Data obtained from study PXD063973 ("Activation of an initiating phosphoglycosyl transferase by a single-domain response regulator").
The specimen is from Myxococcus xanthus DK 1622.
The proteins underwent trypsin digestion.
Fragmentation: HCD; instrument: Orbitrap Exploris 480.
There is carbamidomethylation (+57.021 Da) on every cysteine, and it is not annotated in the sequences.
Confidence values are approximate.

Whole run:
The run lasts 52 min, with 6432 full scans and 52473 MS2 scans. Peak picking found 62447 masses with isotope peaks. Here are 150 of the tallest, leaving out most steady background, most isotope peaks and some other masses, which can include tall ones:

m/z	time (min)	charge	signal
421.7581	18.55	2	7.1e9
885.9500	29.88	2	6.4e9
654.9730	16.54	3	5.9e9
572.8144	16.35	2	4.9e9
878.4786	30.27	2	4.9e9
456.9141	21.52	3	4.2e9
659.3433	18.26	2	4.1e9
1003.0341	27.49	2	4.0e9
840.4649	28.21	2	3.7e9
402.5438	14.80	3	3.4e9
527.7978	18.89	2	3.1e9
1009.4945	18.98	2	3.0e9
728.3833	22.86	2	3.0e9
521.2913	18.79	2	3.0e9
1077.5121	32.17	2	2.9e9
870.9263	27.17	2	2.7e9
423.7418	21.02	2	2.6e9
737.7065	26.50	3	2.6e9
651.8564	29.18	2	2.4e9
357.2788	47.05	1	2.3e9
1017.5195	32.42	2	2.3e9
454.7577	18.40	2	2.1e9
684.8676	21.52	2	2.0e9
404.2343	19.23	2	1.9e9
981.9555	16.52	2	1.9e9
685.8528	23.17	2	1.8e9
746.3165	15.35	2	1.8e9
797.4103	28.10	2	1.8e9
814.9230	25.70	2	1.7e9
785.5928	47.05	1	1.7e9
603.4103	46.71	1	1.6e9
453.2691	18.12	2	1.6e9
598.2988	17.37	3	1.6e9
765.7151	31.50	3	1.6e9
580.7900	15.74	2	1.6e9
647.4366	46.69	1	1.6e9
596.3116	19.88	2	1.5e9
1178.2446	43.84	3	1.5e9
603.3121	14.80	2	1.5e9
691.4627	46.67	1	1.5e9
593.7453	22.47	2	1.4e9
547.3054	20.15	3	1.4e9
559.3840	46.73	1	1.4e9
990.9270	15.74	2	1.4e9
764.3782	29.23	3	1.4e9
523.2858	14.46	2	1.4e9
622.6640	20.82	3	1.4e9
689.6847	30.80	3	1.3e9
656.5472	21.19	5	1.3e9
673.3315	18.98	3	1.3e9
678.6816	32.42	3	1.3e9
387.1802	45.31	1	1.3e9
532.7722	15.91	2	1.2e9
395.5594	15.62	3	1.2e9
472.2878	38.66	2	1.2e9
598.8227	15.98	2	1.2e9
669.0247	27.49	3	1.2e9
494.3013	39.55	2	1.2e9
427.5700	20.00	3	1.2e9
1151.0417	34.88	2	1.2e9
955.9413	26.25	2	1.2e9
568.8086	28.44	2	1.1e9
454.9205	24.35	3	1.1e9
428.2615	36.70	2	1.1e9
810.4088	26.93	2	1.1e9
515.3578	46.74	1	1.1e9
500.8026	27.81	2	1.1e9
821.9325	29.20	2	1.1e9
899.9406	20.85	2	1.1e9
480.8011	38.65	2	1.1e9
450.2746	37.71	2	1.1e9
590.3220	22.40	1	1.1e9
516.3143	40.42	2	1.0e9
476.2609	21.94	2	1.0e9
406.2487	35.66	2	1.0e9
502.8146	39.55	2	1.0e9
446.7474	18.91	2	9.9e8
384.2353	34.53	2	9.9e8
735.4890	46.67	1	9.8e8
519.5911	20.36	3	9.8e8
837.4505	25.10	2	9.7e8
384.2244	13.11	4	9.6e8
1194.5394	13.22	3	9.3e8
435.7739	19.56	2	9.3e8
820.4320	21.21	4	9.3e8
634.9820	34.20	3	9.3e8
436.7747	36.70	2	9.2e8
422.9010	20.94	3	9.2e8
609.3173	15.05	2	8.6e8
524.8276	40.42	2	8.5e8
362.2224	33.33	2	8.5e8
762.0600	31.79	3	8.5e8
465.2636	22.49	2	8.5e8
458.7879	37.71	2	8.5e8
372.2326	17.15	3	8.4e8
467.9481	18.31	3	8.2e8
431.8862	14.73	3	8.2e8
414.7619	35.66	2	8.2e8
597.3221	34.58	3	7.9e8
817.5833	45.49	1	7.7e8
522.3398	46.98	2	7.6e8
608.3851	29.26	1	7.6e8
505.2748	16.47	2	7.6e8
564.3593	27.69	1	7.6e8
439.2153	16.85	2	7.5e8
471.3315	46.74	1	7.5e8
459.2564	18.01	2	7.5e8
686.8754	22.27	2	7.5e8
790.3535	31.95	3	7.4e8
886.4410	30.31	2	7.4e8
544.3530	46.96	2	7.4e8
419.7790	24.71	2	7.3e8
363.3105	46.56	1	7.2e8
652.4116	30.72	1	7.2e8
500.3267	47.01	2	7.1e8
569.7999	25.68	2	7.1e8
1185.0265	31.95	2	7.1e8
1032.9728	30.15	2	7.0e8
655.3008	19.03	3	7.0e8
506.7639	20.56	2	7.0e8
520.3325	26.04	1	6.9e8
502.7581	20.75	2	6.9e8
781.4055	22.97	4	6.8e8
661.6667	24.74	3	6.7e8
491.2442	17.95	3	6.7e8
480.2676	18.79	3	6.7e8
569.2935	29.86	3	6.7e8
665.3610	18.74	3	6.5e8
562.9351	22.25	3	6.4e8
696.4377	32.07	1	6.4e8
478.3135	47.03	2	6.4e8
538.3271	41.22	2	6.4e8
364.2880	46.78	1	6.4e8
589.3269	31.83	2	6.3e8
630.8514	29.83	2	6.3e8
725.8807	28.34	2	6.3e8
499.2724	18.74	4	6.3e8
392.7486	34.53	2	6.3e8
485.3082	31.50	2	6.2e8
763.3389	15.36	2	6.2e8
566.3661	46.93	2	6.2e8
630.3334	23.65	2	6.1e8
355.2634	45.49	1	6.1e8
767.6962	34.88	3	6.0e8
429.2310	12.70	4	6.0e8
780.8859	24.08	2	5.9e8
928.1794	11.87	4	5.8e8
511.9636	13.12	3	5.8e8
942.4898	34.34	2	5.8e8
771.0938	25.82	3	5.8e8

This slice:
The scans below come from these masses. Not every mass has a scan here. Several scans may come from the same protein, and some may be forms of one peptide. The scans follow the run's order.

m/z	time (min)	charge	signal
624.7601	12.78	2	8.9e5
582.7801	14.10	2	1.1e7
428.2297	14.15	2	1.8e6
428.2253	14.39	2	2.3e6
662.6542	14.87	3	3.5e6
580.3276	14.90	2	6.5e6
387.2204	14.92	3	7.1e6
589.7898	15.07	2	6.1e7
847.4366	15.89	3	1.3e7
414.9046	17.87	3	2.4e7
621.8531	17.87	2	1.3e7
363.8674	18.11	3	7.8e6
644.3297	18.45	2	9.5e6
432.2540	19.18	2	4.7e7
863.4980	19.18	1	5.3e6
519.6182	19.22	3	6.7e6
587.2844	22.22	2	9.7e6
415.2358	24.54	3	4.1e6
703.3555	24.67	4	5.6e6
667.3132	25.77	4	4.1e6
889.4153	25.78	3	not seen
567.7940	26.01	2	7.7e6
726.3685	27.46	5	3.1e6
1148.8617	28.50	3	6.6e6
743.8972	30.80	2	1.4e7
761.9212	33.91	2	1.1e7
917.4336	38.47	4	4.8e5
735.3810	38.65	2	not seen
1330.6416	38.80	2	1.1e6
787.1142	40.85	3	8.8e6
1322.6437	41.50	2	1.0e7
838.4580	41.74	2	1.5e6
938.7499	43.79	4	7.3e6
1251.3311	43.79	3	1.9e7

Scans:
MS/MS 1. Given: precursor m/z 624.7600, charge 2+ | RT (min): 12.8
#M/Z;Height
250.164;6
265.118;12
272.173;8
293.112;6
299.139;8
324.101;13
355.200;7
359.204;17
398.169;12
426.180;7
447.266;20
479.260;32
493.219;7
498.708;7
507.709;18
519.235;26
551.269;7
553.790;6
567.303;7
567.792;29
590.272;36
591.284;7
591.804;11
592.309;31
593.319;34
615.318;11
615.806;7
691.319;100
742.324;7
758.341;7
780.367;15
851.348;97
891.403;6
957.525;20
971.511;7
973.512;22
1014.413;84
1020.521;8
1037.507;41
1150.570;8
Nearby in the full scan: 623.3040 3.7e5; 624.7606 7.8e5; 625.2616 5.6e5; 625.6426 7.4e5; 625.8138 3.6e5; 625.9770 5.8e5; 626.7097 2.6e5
Fragment matches:
272.173 y2 +PR
359.204 y3 +S
519.235 y4 +C
590.272 y5 +A
691.319 y6 +T
851.348 y7 +C
426.180 y7++
1014.413 y8 +Y
507.709 y8++
398.169 b3 +AYY
498.708 y8-H2O++
324.101 YC internal
Peptide: AYYCTACSPR - very high

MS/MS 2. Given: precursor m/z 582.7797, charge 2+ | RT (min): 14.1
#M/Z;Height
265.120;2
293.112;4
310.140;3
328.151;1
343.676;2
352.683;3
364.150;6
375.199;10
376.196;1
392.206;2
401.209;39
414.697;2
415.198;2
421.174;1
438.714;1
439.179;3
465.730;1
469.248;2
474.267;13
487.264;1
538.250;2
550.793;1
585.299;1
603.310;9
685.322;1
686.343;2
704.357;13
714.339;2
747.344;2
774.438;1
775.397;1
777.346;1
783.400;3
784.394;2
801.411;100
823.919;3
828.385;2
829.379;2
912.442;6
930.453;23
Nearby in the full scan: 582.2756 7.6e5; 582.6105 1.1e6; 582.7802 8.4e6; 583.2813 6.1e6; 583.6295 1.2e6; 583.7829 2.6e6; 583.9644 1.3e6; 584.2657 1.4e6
Fragment matches:
375.199 y3 +EAR
474.267 y4 +V
603.310 y5 +E
704.357 y6 +T
352.683 y6++
801.411 y7 +P
401.209 y7++
930.453 y8 +E
465.730 y8++
364.150 b3 +AYE
585.299 y5-H2O
686.343 y6-H2O
343.676 y6-H2O++
783.400 y7-H2O
392.206 y7-H2O++
912.442 y8-H2O
265.120 YE-CO internal
293.112 YE internal
310.140 EPT-H2O internal
328.151 EPT internal
Peptide: AYEPTEVEAR - very high

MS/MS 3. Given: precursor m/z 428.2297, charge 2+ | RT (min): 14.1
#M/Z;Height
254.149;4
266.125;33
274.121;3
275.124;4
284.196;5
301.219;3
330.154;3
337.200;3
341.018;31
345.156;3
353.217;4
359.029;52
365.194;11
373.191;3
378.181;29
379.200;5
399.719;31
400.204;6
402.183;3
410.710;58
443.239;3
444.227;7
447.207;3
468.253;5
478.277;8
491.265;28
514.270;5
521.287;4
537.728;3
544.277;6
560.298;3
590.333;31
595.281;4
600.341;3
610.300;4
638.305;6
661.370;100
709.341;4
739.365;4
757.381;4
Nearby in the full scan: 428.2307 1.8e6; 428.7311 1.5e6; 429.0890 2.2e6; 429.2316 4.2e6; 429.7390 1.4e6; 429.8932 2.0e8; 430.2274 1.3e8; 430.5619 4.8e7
Fragment matches:
378.181 y3 +CAK
491.265 y4 +L
590.333 y5 +V
661.370 y6 +A
399.719 y7++ +H
266.125 b3 +GHA
365.194 b4 +V
478.277 b5 +L
638.305 b6 +C
709.341 b7 +A
337.200 a4
274.121 LC internal
284.196 AVL internal
373.191 VLC internal
444.227 AVLC internal
Peptide: GHAVLCAK - very high

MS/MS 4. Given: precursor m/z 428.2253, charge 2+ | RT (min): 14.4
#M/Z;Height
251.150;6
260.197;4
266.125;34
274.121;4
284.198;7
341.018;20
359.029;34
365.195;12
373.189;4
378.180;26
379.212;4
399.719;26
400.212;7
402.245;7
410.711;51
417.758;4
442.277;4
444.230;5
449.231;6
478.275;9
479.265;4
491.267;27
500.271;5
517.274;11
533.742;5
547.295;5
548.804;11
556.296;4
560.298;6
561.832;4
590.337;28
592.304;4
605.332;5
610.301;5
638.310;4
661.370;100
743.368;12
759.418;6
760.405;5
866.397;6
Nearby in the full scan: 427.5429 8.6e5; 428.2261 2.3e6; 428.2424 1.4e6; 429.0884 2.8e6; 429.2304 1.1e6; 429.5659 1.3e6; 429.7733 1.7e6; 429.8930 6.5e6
Same precursor as scan 3 and at about the same time. Recurring here: that scan's b4, b5, b6, y3, y4, y5, y6 and y7++.
Fragment matches:
378.180 y3 +CAK
491.267 y4 +L
590.337 y5 +V
661.370 y6 +A
399.719 y7++ +H
266.125 b3 +GHA
365.195 b4 +V
478.275 b5 +L
638.310 b6 +C
274.121 LC internal
284.198 AVL internal
373.189 VLC internal
444.230 AVLC internal
Peptide: GHAVLCAK - high

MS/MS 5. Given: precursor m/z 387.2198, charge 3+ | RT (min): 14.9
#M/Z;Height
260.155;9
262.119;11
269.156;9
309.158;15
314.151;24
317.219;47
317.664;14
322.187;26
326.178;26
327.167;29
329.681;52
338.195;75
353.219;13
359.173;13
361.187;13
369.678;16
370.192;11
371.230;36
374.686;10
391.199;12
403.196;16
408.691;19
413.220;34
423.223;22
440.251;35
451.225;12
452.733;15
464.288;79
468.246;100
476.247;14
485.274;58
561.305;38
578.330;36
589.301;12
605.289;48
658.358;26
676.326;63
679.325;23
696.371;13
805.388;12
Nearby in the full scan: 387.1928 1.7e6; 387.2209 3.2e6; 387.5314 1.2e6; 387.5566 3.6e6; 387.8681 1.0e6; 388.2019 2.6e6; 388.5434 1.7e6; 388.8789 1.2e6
Fragment matches:
317.219 y3 +VAK
464.288 y4 +F
578.330 y5 +N
338.195 y6++ +P
371.230 b3 +KLE
485.274 b4 +N
696.371 b6 +PN
561.305 y5-NH3
658.358 y6-NH3
329.681 y6-NH3++
451.225 y8-NH3++
353.219 b3-H2O
468.246 b4-NH3
413.220 b7-H2O++
262.119 NF internal
359.173 PNF internal
361.187 NFV internal
Peptide: KLENPNFVAK - very high

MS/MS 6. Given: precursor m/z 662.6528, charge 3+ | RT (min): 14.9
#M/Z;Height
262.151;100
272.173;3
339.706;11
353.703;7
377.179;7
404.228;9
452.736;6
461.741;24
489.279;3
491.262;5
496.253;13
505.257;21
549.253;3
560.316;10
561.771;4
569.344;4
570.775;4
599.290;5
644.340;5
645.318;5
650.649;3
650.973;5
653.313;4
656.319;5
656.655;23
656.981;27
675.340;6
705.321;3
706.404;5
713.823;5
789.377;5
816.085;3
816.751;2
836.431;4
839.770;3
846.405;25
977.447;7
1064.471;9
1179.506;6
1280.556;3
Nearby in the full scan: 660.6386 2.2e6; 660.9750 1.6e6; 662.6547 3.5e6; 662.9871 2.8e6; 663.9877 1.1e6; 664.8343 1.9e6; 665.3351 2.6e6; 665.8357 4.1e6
Fragment matches:
489.279 y4
560.316 y5 +A
675.340 y6 +D
846.405 y8 +GN
977.447 y9 +M
1064.471 y10 +S
1179.506 y11 +D
1280.556 y12 +T
569.344 b5
706.404 b6 +H
353.703 b6++
404.228 b7++ +T
461.741 b8++ +D
505.257 b9++ +S
570.775 b10++ +M
599.290 b11++ +G
713.823 b13++ +ND
452.736 b8-H2O++
496.253 b9-H2O++
561.771 b10-H2O++
656.655 p-H2O+++
656.981 p-NH3+++
Peptide: IRIEGHTDSMGNDASNLR - very high

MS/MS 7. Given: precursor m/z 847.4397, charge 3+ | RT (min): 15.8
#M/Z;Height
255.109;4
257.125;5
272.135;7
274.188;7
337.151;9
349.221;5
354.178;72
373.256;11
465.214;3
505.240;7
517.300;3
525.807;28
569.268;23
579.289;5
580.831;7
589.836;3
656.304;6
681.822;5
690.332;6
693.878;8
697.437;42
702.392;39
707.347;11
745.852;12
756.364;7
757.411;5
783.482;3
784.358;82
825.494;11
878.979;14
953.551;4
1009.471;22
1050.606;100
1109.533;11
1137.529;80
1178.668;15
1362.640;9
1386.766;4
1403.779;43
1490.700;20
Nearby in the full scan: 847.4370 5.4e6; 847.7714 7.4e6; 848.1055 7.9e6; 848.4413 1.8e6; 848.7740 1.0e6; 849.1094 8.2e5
Fragment matches:
274.188 y2 +VR
373.256 y3 +V
697.437 y6 +PQV
349.221 y6++
825.494 y7 +Q
953.551 y8 +Q
1050.606 y9 +P
525.807 y9++
1178.668 y10 +Q
589.836 y10++
1403.779 y12 +PQ
702.392 y12++
878.979 y15++ +PQQ
272.135 b2 +DR
569.268 b5 +PEA
656.304 b6 +S
784.358 b7 +Q
1009.471 b9 +PQ
505.240 b9++
1137.529 b10 +Q
1362.640 b12 +PQ
681.822 b12++
1490.700 b13 +Q
745.852 b13++
693.878 y12-NH3++
255.109 b2-NH3
756.364 a7
1109.533 a10
257.125 QQ internal
354.178 QPQ internal
579.289 PQQPQ internal
707.347 PQQPQQ internal
Peptide: DRPEASQPQQPQQPQQPQVVVR - very high

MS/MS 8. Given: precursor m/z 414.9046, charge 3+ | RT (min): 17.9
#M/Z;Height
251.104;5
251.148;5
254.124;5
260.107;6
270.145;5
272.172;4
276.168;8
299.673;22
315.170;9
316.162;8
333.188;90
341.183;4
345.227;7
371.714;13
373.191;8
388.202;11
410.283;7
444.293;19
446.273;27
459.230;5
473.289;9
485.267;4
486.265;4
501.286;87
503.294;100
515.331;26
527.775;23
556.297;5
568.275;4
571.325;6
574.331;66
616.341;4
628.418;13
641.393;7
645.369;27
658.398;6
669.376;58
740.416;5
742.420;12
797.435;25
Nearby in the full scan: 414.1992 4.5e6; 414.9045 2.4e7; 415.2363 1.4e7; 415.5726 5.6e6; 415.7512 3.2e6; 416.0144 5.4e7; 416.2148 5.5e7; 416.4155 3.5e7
Fragment matches:
276.168 y2 +TR
333.188 y3 +G
446.273 y4 +L
503.294 y5 +G
574.331 y6 +A
645.369 y7 +A
742.420 y8 +P
371.714 y8++
388.202 b3 +KCV
501.286 b4 +I
251.148 b4++
299.673 b5++ +P
669.376 b6 +A
740.416 b7 +A
797.435 b8 +G
316.162 y3-NH3
486.265 y5-NH3
473.289 a4
260.107 CV internal
373.191 CVI internal
Peptide: KCVIPAAGLGTR - very high

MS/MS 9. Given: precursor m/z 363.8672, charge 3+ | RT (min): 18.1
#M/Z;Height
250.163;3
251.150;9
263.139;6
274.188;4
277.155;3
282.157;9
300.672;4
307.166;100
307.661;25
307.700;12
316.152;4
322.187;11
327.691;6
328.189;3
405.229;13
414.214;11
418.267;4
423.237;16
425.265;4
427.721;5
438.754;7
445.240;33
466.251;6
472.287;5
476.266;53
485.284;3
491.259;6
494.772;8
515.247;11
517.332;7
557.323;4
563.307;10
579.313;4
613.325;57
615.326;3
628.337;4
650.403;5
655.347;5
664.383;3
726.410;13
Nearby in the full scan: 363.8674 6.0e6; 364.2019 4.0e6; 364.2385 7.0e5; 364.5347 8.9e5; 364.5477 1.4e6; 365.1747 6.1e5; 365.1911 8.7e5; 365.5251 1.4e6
Fragment matches:
274.188 y2 +VR
405.229 y3 +M
476.266 y4 +A
613.325 y5 +H
307.166 y5++
726.410 y6 +L
445.240 y7++ +Y
494.772 y8++ +V
251.150 LH internal
263.139 VY internal
277.155 YL internal
322.187 LHA internal
414.214 YLH internal
Peptide: TVYLHAMVR - very high

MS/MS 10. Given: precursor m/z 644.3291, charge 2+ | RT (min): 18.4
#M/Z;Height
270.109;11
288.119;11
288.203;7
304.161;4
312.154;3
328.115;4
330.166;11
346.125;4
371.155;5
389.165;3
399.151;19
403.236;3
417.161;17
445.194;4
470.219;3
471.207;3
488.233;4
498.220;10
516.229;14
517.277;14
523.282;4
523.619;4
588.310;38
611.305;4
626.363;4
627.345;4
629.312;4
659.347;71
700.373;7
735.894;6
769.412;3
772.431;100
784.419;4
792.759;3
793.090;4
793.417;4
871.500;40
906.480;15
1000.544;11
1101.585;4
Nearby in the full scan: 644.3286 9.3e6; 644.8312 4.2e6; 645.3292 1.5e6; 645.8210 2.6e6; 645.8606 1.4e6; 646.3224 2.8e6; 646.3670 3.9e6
Fragment matches:
304.161 y2 +ER
517.277 y4 +NV
588.310 y5 +A
659.347 y6 +A
772.431 y7 +L
871.500 y8 +V
1000.544 y9 +E
1101.585 y10 +T
288.119 b3 +ADT
417.161 b4 +E
516.229 b5 +V
629.312 b6 +L
270.109 b3-H2O
399.151 b4-H2O
498.220 b5-H2O
611.305 b6-H2O
389.165 a4
488.233 a5
312.154 TEV-H2O internal
328.115 DTE-H2O internal
330.166 TEV internal
346.125 DTE internal
445.194 DTEV internal
Peptide: ADTEVLAANVER - very high

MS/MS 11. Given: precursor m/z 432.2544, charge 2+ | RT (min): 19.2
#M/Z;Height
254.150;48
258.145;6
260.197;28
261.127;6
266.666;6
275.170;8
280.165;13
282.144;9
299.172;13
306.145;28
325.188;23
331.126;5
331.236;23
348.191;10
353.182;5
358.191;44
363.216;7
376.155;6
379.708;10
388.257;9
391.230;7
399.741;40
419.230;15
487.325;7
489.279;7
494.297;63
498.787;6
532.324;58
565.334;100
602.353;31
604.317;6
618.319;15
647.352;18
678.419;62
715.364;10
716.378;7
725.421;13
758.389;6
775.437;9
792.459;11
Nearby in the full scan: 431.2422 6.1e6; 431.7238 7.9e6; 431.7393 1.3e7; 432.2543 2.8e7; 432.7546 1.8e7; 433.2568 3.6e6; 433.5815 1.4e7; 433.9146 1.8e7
Fragment matches:
260.197 y2 +LK
331.236 y3 +A
494.297 y4 +Y
565.334 y5 +A
678.419 y6 +I
792.459 y7 +N
299.172 b3 +ANI
775.437 y7-NH3
282.144 b3-NH3
353.182 b4-NH3
306.145 AYA internal
348.191 IAY internal
419.230 IAYA internal
Peptide: ANIAYALK - very high
Looks chimeric with: M(+15.99)IDVLQK (2+), giving b2 261.127, y2 275.170, b3 376.155, y3 388.257, y4 487.325, y5 602.353

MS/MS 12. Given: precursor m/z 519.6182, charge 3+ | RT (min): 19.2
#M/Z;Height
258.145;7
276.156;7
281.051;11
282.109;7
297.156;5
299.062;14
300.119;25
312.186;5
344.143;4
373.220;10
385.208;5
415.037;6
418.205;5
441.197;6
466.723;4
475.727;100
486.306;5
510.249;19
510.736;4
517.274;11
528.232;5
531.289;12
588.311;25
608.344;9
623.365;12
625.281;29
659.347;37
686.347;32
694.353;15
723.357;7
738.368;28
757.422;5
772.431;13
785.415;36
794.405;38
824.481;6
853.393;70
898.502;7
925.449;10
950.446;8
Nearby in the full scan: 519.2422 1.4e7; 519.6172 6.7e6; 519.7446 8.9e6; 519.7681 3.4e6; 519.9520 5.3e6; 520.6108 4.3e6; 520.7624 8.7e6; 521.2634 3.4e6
Relative to scan 10, this peptide measures about 269.19 Da heavier. Shared peaks include that scan's y4, y5, y6 and y7. Moved by the same mass: that scan's b4 to 686.347 (b6 here), b5 to 785.415 (b7 here), b6 to 898.502 (b8 here).
Fragment matches:
517.274 y4
588.311 y5 +A
659.347 y6 +A
772.431 y7 +L
686.347 b6
785.415 b7 +V
898.502 b8 +L
757.422 a7
Peptide: IRADTEVLAANVER - high

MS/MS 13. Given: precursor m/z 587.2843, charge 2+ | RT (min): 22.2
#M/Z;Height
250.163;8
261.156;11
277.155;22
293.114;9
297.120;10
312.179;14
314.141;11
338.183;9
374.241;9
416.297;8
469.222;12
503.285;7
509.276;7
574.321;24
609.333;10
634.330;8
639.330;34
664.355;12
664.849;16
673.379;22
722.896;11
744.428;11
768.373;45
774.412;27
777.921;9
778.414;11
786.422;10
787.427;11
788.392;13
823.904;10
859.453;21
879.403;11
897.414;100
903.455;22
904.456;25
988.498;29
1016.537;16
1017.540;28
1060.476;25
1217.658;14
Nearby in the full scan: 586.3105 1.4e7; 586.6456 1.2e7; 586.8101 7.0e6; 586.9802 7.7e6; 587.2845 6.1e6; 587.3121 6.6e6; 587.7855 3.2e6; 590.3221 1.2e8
Fragment matches:
338.183 y2 +YR
469.222 y3 +M
639.330 y5 +GL
768.373 y6 +E
897.414 y7 +E
1060.476 y8 +Y
277.155 b2 +LY
879.403 y7-H2O
Peptide: LYEEGLMYR - very high
Looks chimeric with: GQQVQSIIEGGEDKLR (3+), giving y3 416.297, y7 774.412, y8 903.455, y9 1016.537

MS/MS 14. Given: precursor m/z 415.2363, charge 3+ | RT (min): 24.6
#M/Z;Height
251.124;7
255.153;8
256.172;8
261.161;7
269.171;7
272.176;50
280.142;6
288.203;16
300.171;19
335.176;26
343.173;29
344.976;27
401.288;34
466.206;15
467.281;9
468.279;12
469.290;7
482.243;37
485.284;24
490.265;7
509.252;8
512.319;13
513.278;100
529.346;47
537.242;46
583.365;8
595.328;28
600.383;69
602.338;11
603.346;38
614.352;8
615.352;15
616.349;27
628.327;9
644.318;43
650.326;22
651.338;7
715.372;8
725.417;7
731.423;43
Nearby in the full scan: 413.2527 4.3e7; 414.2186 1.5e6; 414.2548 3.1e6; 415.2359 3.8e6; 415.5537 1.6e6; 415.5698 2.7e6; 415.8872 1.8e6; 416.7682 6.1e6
Fragment matches:
288.203 y2 +LR
401.288 y3 +L
529.346 y4 +Q
600.383 y5 +A
731.423 y6 +M
343.173 b3 +RAD
513.278 b5 +AV
644.318 b6 +M
512.319 y4-NH3
485.284 a5
Peptide: RADAVMAQLLR - moderate / RADAVMAQLIR - very low
Leucine and isoleucine cannot be told apart here.
Looks chimeric with: AHAGEALLFMGK (3+), giving b3 280.142, y3 335.176, b5 466.206, y4 482.243, b6 537.242, y5 595.328, b7 650.326

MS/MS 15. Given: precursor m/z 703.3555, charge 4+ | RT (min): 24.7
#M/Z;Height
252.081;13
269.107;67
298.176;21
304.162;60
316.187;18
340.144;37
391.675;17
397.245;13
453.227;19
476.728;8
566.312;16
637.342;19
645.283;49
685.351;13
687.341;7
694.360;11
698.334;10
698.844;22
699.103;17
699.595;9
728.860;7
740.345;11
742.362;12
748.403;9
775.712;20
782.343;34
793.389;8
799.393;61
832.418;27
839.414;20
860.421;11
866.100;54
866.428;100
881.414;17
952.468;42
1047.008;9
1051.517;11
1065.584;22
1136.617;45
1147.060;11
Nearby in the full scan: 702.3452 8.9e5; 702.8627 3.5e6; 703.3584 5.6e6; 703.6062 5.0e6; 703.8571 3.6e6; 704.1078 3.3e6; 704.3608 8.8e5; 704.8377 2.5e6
Fragment matches:
304.162 y2 +ER
645.283 y5 +PED
782.343 y6 +H
391.675 y6++
881.414 y7 +V
476.728 y8++ +A
1051.517 y9 +V
698.334 y13++
775.712 y21+++
799.393 y22+++ +A
832.418 y23+++ +V
866.100 y24+++ +T
316.187 b3 +TLT
298.176 b3-H2O
397.245 b4-H2O
699.103 p-NH3++++
866.428 y24+++ M+1
Peptide: TLTVATTRPETMLGDTAVAVHPEDER - high

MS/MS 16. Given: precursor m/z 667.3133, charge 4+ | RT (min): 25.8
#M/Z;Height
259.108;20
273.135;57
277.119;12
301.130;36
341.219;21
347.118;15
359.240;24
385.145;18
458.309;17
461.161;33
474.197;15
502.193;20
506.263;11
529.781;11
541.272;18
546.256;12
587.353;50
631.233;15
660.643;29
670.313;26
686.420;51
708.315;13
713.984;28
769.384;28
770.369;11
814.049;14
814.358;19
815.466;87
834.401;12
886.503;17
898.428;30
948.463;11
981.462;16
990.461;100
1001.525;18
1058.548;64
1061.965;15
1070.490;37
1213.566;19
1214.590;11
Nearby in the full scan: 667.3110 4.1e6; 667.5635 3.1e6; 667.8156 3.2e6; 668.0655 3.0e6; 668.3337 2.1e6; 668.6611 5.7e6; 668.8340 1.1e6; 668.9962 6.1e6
Fragment matches:
541.272 y4
670.313 y5 +E
769.384 y6 +V
898.428 y7 +E
506.263 y8++ +L
1213.566 y10 +SD
990.461 y17++
660.643 y17+++
1070.490 y18++ +C
713.984 y18+++
341.219 b3 +LIN
981.462 y17-H2O++
1061.965 y18-NH3++
461.161 NWC internal
Peptide: LINWCPSCHTALSDLEVEHQEK - high

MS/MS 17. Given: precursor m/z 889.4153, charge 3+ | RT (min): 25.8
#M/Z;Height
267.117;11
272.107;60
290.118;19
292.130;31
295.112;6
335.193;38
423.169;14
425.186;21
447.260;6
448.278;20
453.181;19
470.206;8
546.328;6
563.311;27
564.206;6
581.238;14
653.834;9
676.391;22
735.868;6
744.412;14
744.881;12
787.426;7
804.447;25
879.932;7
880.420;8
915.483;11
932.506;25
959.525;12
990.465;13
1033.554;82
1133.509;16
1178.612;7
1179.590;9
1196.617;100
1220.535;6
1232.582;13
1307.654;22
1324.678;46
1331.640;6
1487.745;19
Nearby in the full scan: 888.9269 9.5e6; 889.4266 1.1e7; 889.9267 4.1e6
Fragment matches:
990.465 y17++
1220.535 y20++ +NWC
880.420 y7-H2O
Peptide: LINWCPSCHTALSDLEVEHQEK - low

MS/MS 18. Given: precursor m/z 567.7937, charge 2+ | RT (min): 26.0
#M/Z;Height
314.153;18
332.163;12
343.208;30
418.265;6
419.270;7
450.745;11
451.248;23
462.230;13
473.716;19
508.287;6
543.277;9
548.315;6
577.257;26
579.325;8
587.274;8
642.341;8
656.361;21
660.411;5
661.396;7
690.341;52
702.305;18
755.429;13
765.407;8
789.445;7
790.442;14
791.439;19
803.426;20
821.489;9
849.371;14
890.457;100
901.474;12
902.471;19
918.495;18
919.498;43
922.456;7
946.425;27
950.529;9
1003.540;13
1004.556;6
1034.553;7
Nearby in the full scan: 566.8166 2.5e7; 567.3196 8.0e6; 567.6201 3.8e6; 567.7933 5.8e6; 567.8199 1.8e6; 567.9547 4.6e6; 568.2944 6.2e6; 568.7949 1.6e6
Fragment matches:
462.230 y4
577.257 y5 +D
690.341 y6 +L
803.426 y7 +I
890.457 y8 +S
1003.540 y9 +L
332.163 b3 +MLS
314.153 b3-H2O
Peptide: MLSILDESAR - very high

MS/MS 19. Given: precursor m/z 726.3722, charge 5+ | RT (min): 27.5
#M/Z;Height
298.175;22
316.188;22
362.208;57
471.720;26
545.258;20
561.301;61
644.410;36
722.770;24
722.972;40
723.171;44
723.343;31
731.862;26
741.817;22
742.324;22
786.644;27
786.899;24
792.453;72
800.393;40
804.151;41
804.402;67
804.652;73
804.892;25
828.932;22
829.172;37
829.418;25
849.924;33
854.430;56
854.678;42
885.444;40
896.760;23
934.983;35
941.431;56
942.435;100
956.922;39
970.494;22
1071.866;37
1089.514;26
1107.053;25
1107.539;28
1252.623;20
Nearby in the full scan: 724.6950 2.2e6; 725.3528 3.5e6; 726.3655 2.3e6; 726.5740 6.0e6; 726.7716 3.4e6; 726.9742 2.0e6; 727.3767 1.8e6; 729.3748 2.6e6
Relative to scan 15, this peptide measures about 817.43 Da heavier. Recurring here: that scan's b3. Moved by the same mass, divided by the ion's charge: that scan's y6++ to 800.393 (y13++ here), y8++ to 885.444 (y15++ here), y13++ to 1107.053 (y20++ here), y22+++ to 1071.866 (y29+++ here).
Fragment matches:
561.301 y9++
731.862 y12++ +PED
800.393 y13++ +H
849.924 y14++ +V
885.444 y15++ +A
934.983 y16++ +V
970.494 y17++ +A
1107.053 y20++ +GDT
1071.866 y29+++
316.188 b3 +TLT
723.343 y12-NH3++
298.175 b3-H2O
722.770 p-H2O^5
722.972 p-NH3^5
723.171 p-NH3^5 M+1
Peptide: TLTVATTRPETMLGDTAVAVHPEDERYQDLIGK - high

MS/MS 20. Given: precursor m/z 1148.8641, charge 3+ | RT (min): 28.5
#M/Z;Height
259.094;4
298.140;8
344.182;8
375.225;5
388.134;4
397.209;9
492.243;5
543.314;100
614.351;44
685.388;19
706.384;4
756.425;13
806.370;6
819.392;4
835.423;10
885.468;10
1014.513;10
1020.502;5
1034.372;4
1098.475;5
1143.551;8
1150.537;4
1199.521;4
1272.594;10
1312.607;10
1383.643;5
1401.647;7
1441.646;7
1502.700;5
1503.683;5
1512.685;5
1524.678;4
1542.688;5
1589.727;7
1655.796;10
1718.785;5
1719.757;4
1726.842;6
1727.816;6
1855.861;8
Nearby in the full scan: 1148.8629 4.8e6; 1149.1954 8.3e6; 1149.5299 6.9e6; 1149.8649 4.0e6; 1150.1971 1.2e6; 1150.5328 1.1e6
Fragment matches:
375.225 y3 +EVK
543.314 y5 +PA
614.351 y6 +A
685.388 y7 +A
756.425 y8 +A
885.468 y9 +E
1014.513 y10 +E
1143.551 y11 +E
1272.594 y12 +E
1401.647 y13 +E
1502.700 y14 +T
1589.727 y15 +S
344.182 b3 +LET
706.384 b7
835.423 b8 +E
1020.502 b11 +GGA
1312.607 b13 +EY
1441.646 b14 +E
1542.688 b15 +T
1655.796 b16 +L
1855.861 b18 +AE
1383.643 y13-H2O
1524.678 b15-H2O
259.094 EE internal
298.140 PAE internal
388.134 EEE internal
397.209 PAEV internal
492.243 PPPAE internal
Peptide: LETPPPAEGGAEYETLAESTEEEEEAAAPAEVK - very high

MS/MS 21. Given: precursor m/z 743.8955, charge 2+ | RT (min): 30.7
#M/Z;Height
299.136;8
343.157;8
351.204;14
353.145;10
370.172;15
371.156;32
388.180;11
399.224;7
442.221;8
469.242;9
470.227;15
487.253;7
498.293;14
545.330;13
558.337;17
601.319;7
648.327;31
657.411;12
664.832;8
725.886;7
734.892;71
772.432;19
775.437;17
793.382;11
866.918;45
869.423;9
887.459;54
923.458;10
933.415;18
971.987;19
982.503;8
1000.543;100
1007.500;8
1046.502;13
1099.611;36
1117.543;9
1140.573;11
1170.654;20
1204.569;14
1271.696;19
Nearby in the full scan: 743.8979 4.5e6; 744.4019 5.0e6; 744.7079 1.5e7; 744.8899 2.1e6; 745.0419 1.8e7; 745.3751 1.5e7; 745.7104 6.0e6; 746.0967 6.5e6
Fragment matches:
558.337 y5
657.411 y6 +V
772.432 y7 +D
887.459 y8 +D
1000.543 y9 +L
1099.611 y10 +V
1170.654 y11 +A
1271.696 y12 +T
388.180 b4
487.253 b5 +V
299.136 b3-H2O
370.172 b4-H2O
371.156 b4-NH3
469.242 b5-H2O
470.227 b5-NH3
734.892 p-H2O++
399.224 AVLD internal
Peptide: QSTAVLDDVAQALR - very high

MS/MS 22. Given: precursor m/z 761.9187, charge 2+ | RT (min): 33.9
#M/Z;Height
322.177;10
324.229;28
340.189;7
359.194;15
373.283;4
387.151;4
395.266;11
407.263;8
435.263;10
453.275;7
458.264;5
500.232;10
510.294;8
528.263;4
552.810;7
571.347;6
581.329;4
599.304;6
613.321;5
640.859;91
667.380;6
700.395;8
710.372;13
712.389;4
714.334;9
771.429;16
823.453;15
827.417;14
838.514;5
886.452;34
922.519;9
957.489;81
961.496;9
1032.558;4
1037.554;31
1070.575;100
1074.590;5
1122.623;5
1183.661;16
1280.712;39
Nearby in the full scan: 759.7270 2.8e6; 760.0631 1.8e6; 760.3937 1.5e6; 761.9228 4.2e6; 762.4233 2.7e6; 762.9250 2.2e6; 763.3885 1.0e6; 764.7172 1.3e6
Fragment matches:
359.194 y3 +DPK
458.264 y4 +V
571.347 y5 +L
700.395 y6 +E
771.429 y7 +A
886.452 y8 +D
957.489 y9 +A
1070.575 y10 +I
1183.661 y11 +I
1280.712 y12 +P
640.859 y12++
340.189 b3 +EIP
453.275 b4 +I
823.453 b8
322.177 b3-H2O
435.263 b4-H2O
324.229 IPI internal
387.151 ADAE internal
395.266 PIIA internal
510.294 PIIAD internal
581.329 PIIADA internal
Peptide: EIPIIADAELVDPK - very high

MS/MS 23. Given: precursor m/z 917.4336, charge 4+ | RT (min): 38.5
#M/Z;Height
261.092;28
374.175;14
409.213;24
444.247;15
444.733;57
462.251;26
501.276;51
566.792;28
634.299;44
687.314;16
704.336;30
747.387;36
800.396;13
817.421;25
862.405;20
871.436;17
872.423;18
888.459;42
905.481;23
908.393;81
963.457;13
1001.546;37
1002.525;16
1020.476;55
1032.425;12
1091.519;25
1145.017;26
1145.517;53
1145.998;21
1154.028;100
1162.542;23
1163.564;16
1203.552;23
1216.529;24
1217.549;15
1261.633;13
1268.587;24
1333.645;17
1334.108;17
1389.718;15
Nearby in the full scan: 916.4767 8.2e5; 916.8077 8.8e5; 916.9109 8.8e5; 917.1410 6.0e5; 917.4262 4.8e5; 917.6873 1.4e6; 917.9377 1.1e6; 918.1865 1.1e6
Fragment matches:
462.251 y4
634.299 y6 +GD
747.387 y7 +L
862.405 y8 +D
963.457 y9 +T
1020.476 y10 +G
1091.519 y11 +A
1162.542 y12 +A
1154.028 y22++
1203.552 y23++ +V
704.336 b6
817.421 b7 +I
888.459 b8 +A
1001.546 b9 +L
1261.633 b11 +ME
1145.517 y12-NH3
1145.017 y22-H2O++
687.314 b6-NH3
800.396 b7-NH3
871.436 b8-NH3
261.092 ME internal
374.175 LME internal
Peptide: QYNQAVIALMEVPESETHMYGIAAGTDLGDGVMR - high

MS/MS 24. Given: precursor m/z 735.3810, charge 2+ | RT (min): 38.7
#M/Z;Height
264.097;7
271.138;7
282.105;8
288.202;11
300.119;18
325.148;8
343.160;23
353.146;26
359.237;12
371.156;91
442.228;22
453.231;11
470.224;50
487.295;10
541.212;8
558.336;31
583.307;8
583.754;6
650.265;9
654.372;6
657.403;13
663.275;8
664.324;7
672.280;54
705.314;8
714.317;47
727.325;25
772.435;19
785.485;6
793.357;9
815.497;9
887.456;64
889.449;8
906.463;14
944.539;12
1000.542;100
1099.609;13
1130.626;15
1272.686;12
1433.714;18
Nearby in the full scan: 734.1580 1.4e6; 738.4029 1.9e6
Against scan 21, this peptide measures about 17.03 Da lighter. The peaks in common include that scan's y5, y6, y7, y8, y9 and y10. Moved by the same mass: that scan's b4 to 371.156, b5 to 470.224.
Fragment matches:
288.202 y2 +LR
359.237 y3 +A
487.295 y4 +Q
558.336 y5 +A
657.403 y6 +V
772.435 y7 +D
887.456 y8 +D
1000.542 y9 +L
1099.609 y10 +V
300.119 b3 +(-17.03)-QST
371.156 b4 +A
470.224 b5 +V
583.307 b6 +L
282.105 b3-H2O
353.146 b4-H2O
343.160 a4
442.228 a5
271.138 AQA internal
Peptide: (-17.03)-QSTAVLDDVAQALR - very high

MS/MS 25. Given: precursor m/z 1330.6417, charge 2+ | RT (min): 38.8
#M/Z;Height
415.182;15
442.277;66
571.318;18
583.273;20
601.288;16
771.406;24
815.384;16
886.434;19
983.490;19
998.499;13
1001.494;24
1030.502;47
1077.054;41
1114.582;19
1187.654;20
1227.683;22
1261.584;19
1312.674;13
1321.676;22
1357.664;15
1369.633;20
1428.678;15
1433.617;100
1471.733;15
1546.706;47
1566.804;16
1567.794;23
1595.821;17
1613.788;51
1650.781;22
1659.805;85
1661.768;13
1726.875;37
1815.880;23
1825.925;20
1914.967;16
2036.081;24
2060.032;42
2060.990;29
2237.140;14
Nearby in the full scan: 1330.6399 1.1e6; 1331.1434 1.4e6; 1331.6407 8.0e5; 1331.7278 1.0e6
Fragment matches:
442.277 y4
571.318 y5 +E
771.406 y7 +AE
886.434 y8 +D
1261.584 y11 +DM(+15.99)I
1433.617 y13 +GD
1546.706 y14 +L
1659.805 y15 +L
1815.880 y17 +GV
2060.032 y19 +PF
1030.502 y19++
601.288 b6
1001.494 b10
1114.582 b11 +L
1227.683 b12 +L
1661.768 b16
1369.633 y13-CH4SO
583.273 b6-H2O
983.490 b10-H2O
415.182 IGDE internal
Peptide: SVIGDEPFGVLLGDDM(+15.99)IDAEEPGIR - high

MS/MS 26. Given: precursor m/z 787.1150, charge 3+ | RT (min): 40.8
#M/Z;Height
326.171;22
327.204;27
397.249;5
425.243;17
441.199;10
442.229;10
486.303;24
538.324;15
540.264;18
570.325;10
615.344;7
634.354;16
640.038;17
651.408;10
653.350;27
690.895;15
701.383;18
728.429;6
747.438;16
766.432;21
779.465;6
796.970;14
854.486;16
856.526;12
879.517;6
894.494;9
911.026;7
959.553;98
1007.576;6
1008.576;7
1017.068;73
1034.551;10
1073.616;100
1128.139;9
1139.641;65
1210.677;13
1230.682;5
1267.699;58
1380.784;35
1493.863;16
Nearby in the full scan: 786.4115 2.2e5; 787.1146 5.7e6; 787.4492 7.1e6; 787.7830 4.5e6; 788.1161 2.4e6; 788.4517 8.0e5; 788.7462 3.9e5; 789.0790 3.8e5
Fragment matches:
486.303 y4
615.344 y5 +E
728.429 y6 +L
856.526 y7 +K
1139.641 y10 +PAD
570.325 y10++
1210.677 y11 +A
1267.699 y12 +G
634.354 y12++
1380.784 y13 +L
690.895 y13++
1493.863 y14 +I
747.438 y14++
796.970 y15++ +V
854.486 y16++ +D
911.026 y17++ +L
959.553 y18++ +P
1017.068 y19++ +D
1073.616 y20++ +I
327.204 b3 +NVI
442.229 b4 +D
326.171 IDP internal
425.243 VIDP internal
441.199 DPLD internal
538.324 PLDVI internal
651.408 PLDVIL internal
Peptide: NVIDPLDVILGAPADKLEPTLR - very high

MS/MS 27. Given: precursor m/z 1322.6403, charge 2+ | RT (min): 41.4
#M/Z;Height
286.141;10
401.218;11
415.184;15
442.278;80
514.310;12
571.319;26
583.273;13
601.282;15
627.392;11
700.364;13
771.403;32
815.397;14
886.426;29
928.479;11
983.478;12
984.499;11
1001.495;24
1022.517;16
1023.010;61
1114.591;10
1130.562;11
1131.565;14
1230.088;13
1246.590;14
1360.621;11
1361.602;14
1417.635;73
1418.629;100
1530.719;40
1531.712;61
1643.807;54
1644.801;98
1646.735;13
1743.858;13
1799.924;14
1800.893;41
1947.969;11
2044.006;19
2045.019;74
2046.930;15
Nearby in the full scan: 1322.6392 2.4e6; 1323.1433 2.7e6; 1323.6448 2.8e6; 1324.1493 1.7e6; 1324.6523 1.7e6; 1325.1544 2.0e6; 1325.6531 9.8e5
Against scan 25, the neutral mass is about 16.00 Da lighter. Shared peaks include that scan's b6, b10, b11, y4, y5, y7 and y8. Shifted by that mass, divided by the ion's charge: that scan's y13 to 1417.635, y14 to 1530.719, y15 to 1643.807, y19 to 2044.006, y19++ to 1022.517.
Fragment matches:
442.278 y4
571.319 y5 +E
700.364 y6 +E
771.403 y7 +A
886.426 y8 +D
1130.562 y10 +MI
1360.621 y12 +DD
1417.635 y13 +G
1530.719 y14 +L
1643.807 y15 +L
2044.006 y19
1022.517 y19++
601.282 b6
1001.495 b10
1114.591 b11 +L
583.273 b6-H2O
983.478 b10-H2O
286.141 IGD internal
401.218 PFGV internal
415.184 IGDE internal
627.392 PFGVLL internal
1131.565 y10 M+1
1418.629 y13 M+1
1531.712 y14 M+1
1644.801 y15 M+1
Peptide: SVIGDEPFGVLLGDDMIDAEEPGIR - high

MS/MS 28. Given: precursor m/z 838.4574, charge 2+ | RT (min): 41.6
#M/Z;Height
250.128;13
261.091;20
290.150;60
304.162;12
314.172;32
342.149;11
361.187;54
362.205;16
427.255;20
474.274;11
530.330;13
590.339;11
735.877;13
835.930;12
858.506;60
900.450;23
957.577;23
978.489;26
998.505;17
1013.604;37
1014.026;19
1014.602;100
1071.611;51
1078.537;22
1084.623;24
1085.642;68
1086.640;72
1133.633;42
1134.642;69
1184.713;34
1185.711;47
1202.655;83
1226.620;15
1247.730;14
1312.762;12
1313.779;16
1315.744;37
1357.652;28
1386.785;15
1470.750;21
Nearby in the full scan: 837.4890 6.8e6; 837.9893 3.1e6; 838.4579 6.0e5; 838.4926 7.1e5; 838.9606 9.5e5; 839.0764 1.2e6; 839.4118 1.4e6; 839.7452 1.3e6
Fragment matches:
304.162 y2 +ER
530.330 y4 +LL
858.506 y7 +SQL
957.577 y8 +V
1071.611 y9 +N
1202.655 y10 +M
1315.744 y11 +I
1386.785 y12 +A
290.150 b3 +AFA
361.187 b4 +A
474.274 b5 +I
Peptide: AFAAIMNVSQLLLER - high

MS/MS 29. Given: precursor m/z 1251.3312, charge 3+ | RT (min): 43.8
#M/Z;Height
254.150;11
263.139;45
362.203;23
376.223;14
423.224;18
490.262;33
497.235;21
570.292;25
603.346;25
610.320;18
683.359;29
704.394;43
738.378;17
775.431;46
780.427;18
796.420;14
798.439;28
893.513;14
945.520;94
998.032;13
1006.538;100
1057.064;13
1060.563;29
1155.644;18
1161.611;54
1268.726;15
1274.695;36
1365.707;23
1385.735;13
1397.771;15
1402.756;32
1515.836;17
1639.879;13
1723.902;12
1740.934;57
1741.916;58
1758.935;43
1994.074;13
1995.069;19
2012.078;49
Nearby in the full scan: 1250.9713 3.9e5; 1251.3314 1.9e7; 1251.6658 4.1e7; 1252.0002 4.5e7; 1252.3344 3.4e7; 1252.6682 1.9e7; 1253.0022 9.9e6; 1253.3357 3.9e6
Fragment matches:
362.203 y3 +QSK
490.262 y4 +Q
603.346 y5 +L
704.394 y6 +T
775.431 y7 +A
1060.563 y10 +DGL
1161.611 y11 +T
1274.695 y12 +L
1402.756 y13 +Q
1515.836 y14 +I
1758.935 y17 +GGE
2012.078 y20 +PGV
1006.538 y20++
1057.064 y21++ +T
263.139 b2 +YV
376.223 b3 +L
798.439 b7
1155.644 b10 +FPI
1268.726 b11 +L
1397.771 b12 +E
1639.879 b14 +NQ
1740.934 b15 +T
1994.074 b18 +PGV
1385.735 y13-NH3
998.032 y20-NH3++
780.427 b7-H2O
1723.902 b15-NH3
254.150 PGV internal
423.224 LPPD internal
497.235 PGVGGE internal
570.292 PPDIF internal
1995.069 b18 M+1
Peptide: YVLPPDIFPILENQTPGVGGEIQLTDGLATLQQSK - very high

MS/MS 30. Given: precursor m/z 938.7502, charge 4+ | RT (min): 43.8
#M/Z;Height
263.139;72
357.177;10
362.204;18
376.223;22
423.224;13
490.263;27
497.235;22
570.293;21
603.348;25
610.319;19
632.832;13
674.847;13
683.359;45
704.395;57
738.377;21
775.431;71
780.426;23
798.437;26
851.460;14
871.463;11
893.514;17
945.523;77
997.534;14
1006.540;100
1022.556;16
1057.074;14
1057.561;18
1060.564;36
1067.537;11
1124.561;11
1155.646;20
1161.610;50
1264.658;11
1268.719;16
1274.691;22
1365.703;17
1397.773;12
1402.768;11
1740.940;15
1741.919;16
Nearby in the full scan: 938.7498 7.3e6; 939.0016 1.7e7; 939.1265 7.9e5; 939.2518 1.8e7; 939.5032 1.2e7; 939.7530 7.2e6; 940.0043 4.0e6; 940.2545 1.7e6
Same neutral mass as scan 29, at another charge and at about the same time. Shared peaks include scan 29's y5, y6, y7, y10, y11, y12, y13 and y20++.
Fragment matches:
362.204 y3 +QSK
490.263 y4 +Q
603.348 y5 +L
704.395 y6 +T
775.431 y7 +A
1060.564 y10 +DGL
1161.610 y11 +T
1274.691 y12 +L
1402.768 y13 +Q
851.460 y16++ +GEI
1006.540 y20++
263.139 b2 +YV
376.223 b3 +L
798.437 b7
1155.646 b10 +FPI
1268.719 b11 +L
1397.773 b12 +E
1740.940 b15 +NQT
871.463 y17-NH3++
997.534 y20-H2O++
780.426 b7-H2O
357.177 LEN internal
423.224 LPPD internal
497.235 PGVGGE internal
570.293 PPDIF internal
Peptide: YVLPPDIFPILENQTPGVGGEIQLTDGLATLQQSK - very high

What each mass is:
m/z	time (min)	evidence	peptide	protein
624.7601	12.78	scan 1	AYYCTACSPR	valS
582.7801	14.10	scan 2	AYEPTEVEAR	valS
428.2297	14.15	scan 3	GHAVLCAK	galU
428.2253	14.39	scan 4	GHAVLCAK	galU
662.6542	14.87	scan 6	IRIEGHTDSMGNDASNLR	OmpA domain protein (Q1D1X6)
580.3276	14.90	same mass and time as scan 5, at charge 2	KLENPNFVAK	valS
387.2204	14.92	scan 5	KLENPNFVAK	valS
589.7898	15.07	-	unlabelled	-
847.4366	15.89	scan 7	DRPEASQPQQPQQPQQPQVVVR	OmpA domain protein (Q1D1X6)
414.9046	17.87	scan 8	KCVIPAAGLGTR	galU
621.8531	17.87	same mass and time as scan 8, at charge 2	KCVIPAAGLGTR	galU
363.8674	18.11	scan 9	TVYLHAMVR	valS
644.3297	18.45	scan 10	ADTEVLAANVER	OmpA domain protein (Q1D1X6)
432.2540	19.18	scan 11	ANIAYALK	galU
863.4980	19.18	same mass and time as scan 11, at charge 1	ANIAYALK	galU
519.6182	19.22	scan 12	IRADTEVLAANVER	OmpA domain protein (Q1D1X6)
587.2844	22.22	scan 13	LYEEGLMYR	valS
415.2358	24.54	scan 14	RADAVMAQLLR (I or L uncertain)	OmpA domain protein (Q1D1X6)
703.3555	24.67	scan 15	TLTVATTRPETMLGDTAVAVHPEDER	valS
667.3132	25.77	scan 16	LINWCPSCHTALSDLEVEHQEK	valS
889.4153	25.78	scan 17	LINWCPSCHTALSDLEVEHQEK (uncertain)	valS, if the peptide is right
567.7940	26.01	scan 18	MLSILDESAR	valS
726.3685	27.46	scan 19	TLTVATTRPETMLGDTAVAVHPEDERYQDLIGK	valS
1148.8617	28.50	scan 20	LETPPPAEGGAEYETLAESTEEEEEAAAPAEVK	valS
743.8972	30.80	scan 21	QSTAVLDDVAQALR	OmpA domain protein (Q1D1X6)
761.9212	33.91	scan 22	EIPIIADAELVDPK	valS
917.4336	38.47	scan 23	QYNQAVIALMEVPESETHMYGIAAGTDLGDGVMR	galU
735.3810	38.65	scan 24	(-17.03)-QSTAVLDDVAQALR	OmpA domain protein (Q1D1X6)
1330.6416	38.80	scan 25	SVIGDEPFGVLLGDDM(+15.99)IDAEEPGIR	galU
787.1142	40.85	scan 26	NVIDPLDVILGAPADKLEPTLR	valS
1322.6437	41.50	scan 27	SVIGDEPFGVLLGDDMIDAEEPGIR	galU
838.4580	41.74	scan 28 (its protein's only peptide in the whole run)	AFAAIMNVSQLLLER	Diguanylate cyclase (A0AAE6FYN6) (rests on one peptide)
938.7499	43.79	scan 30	YVLPPDIFPILENQTPGVGGEIQLTDGLATLQQSK	galU
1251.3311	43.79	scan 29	YVLPPDIFPILENQTPGVGGEIQLTDGLATLQQSK	galU

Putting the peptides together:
- Scans 1, 2, 5, 9, 13, 15, 16, 18, 19, 20, 22 and 26: 12 peptides of Valine--tRNA ligase (valS, Q1D3Z2). These scans cover residues 10-19, 166-174, 178-199, 216-248, 258-271, 298-307, 420-429, 541-549, 562-583, 892-901 and 979-1011 of its 1306 residues. Scan 17 may belong here too.
- Scans 3, 4, 8, 11, 23, 25, 27, 29 and 30: 6 peptides of UTP--glucose-1-phosphate uridylyltransferase (galU, Q1DCE1). These scans cover residues 14-25, 119-151, 159-192, 215-249 and 272-279 of its 300 residues.
- Scans 6, 7, 10, 12, 14, 21 and 24: 6 peptides of OmpA domain protein (MXAN_5194, Q1D1X6). These scans cover residues 31-44, 110-131, 383-396, 404-421 and 426-436 of its 476 residues.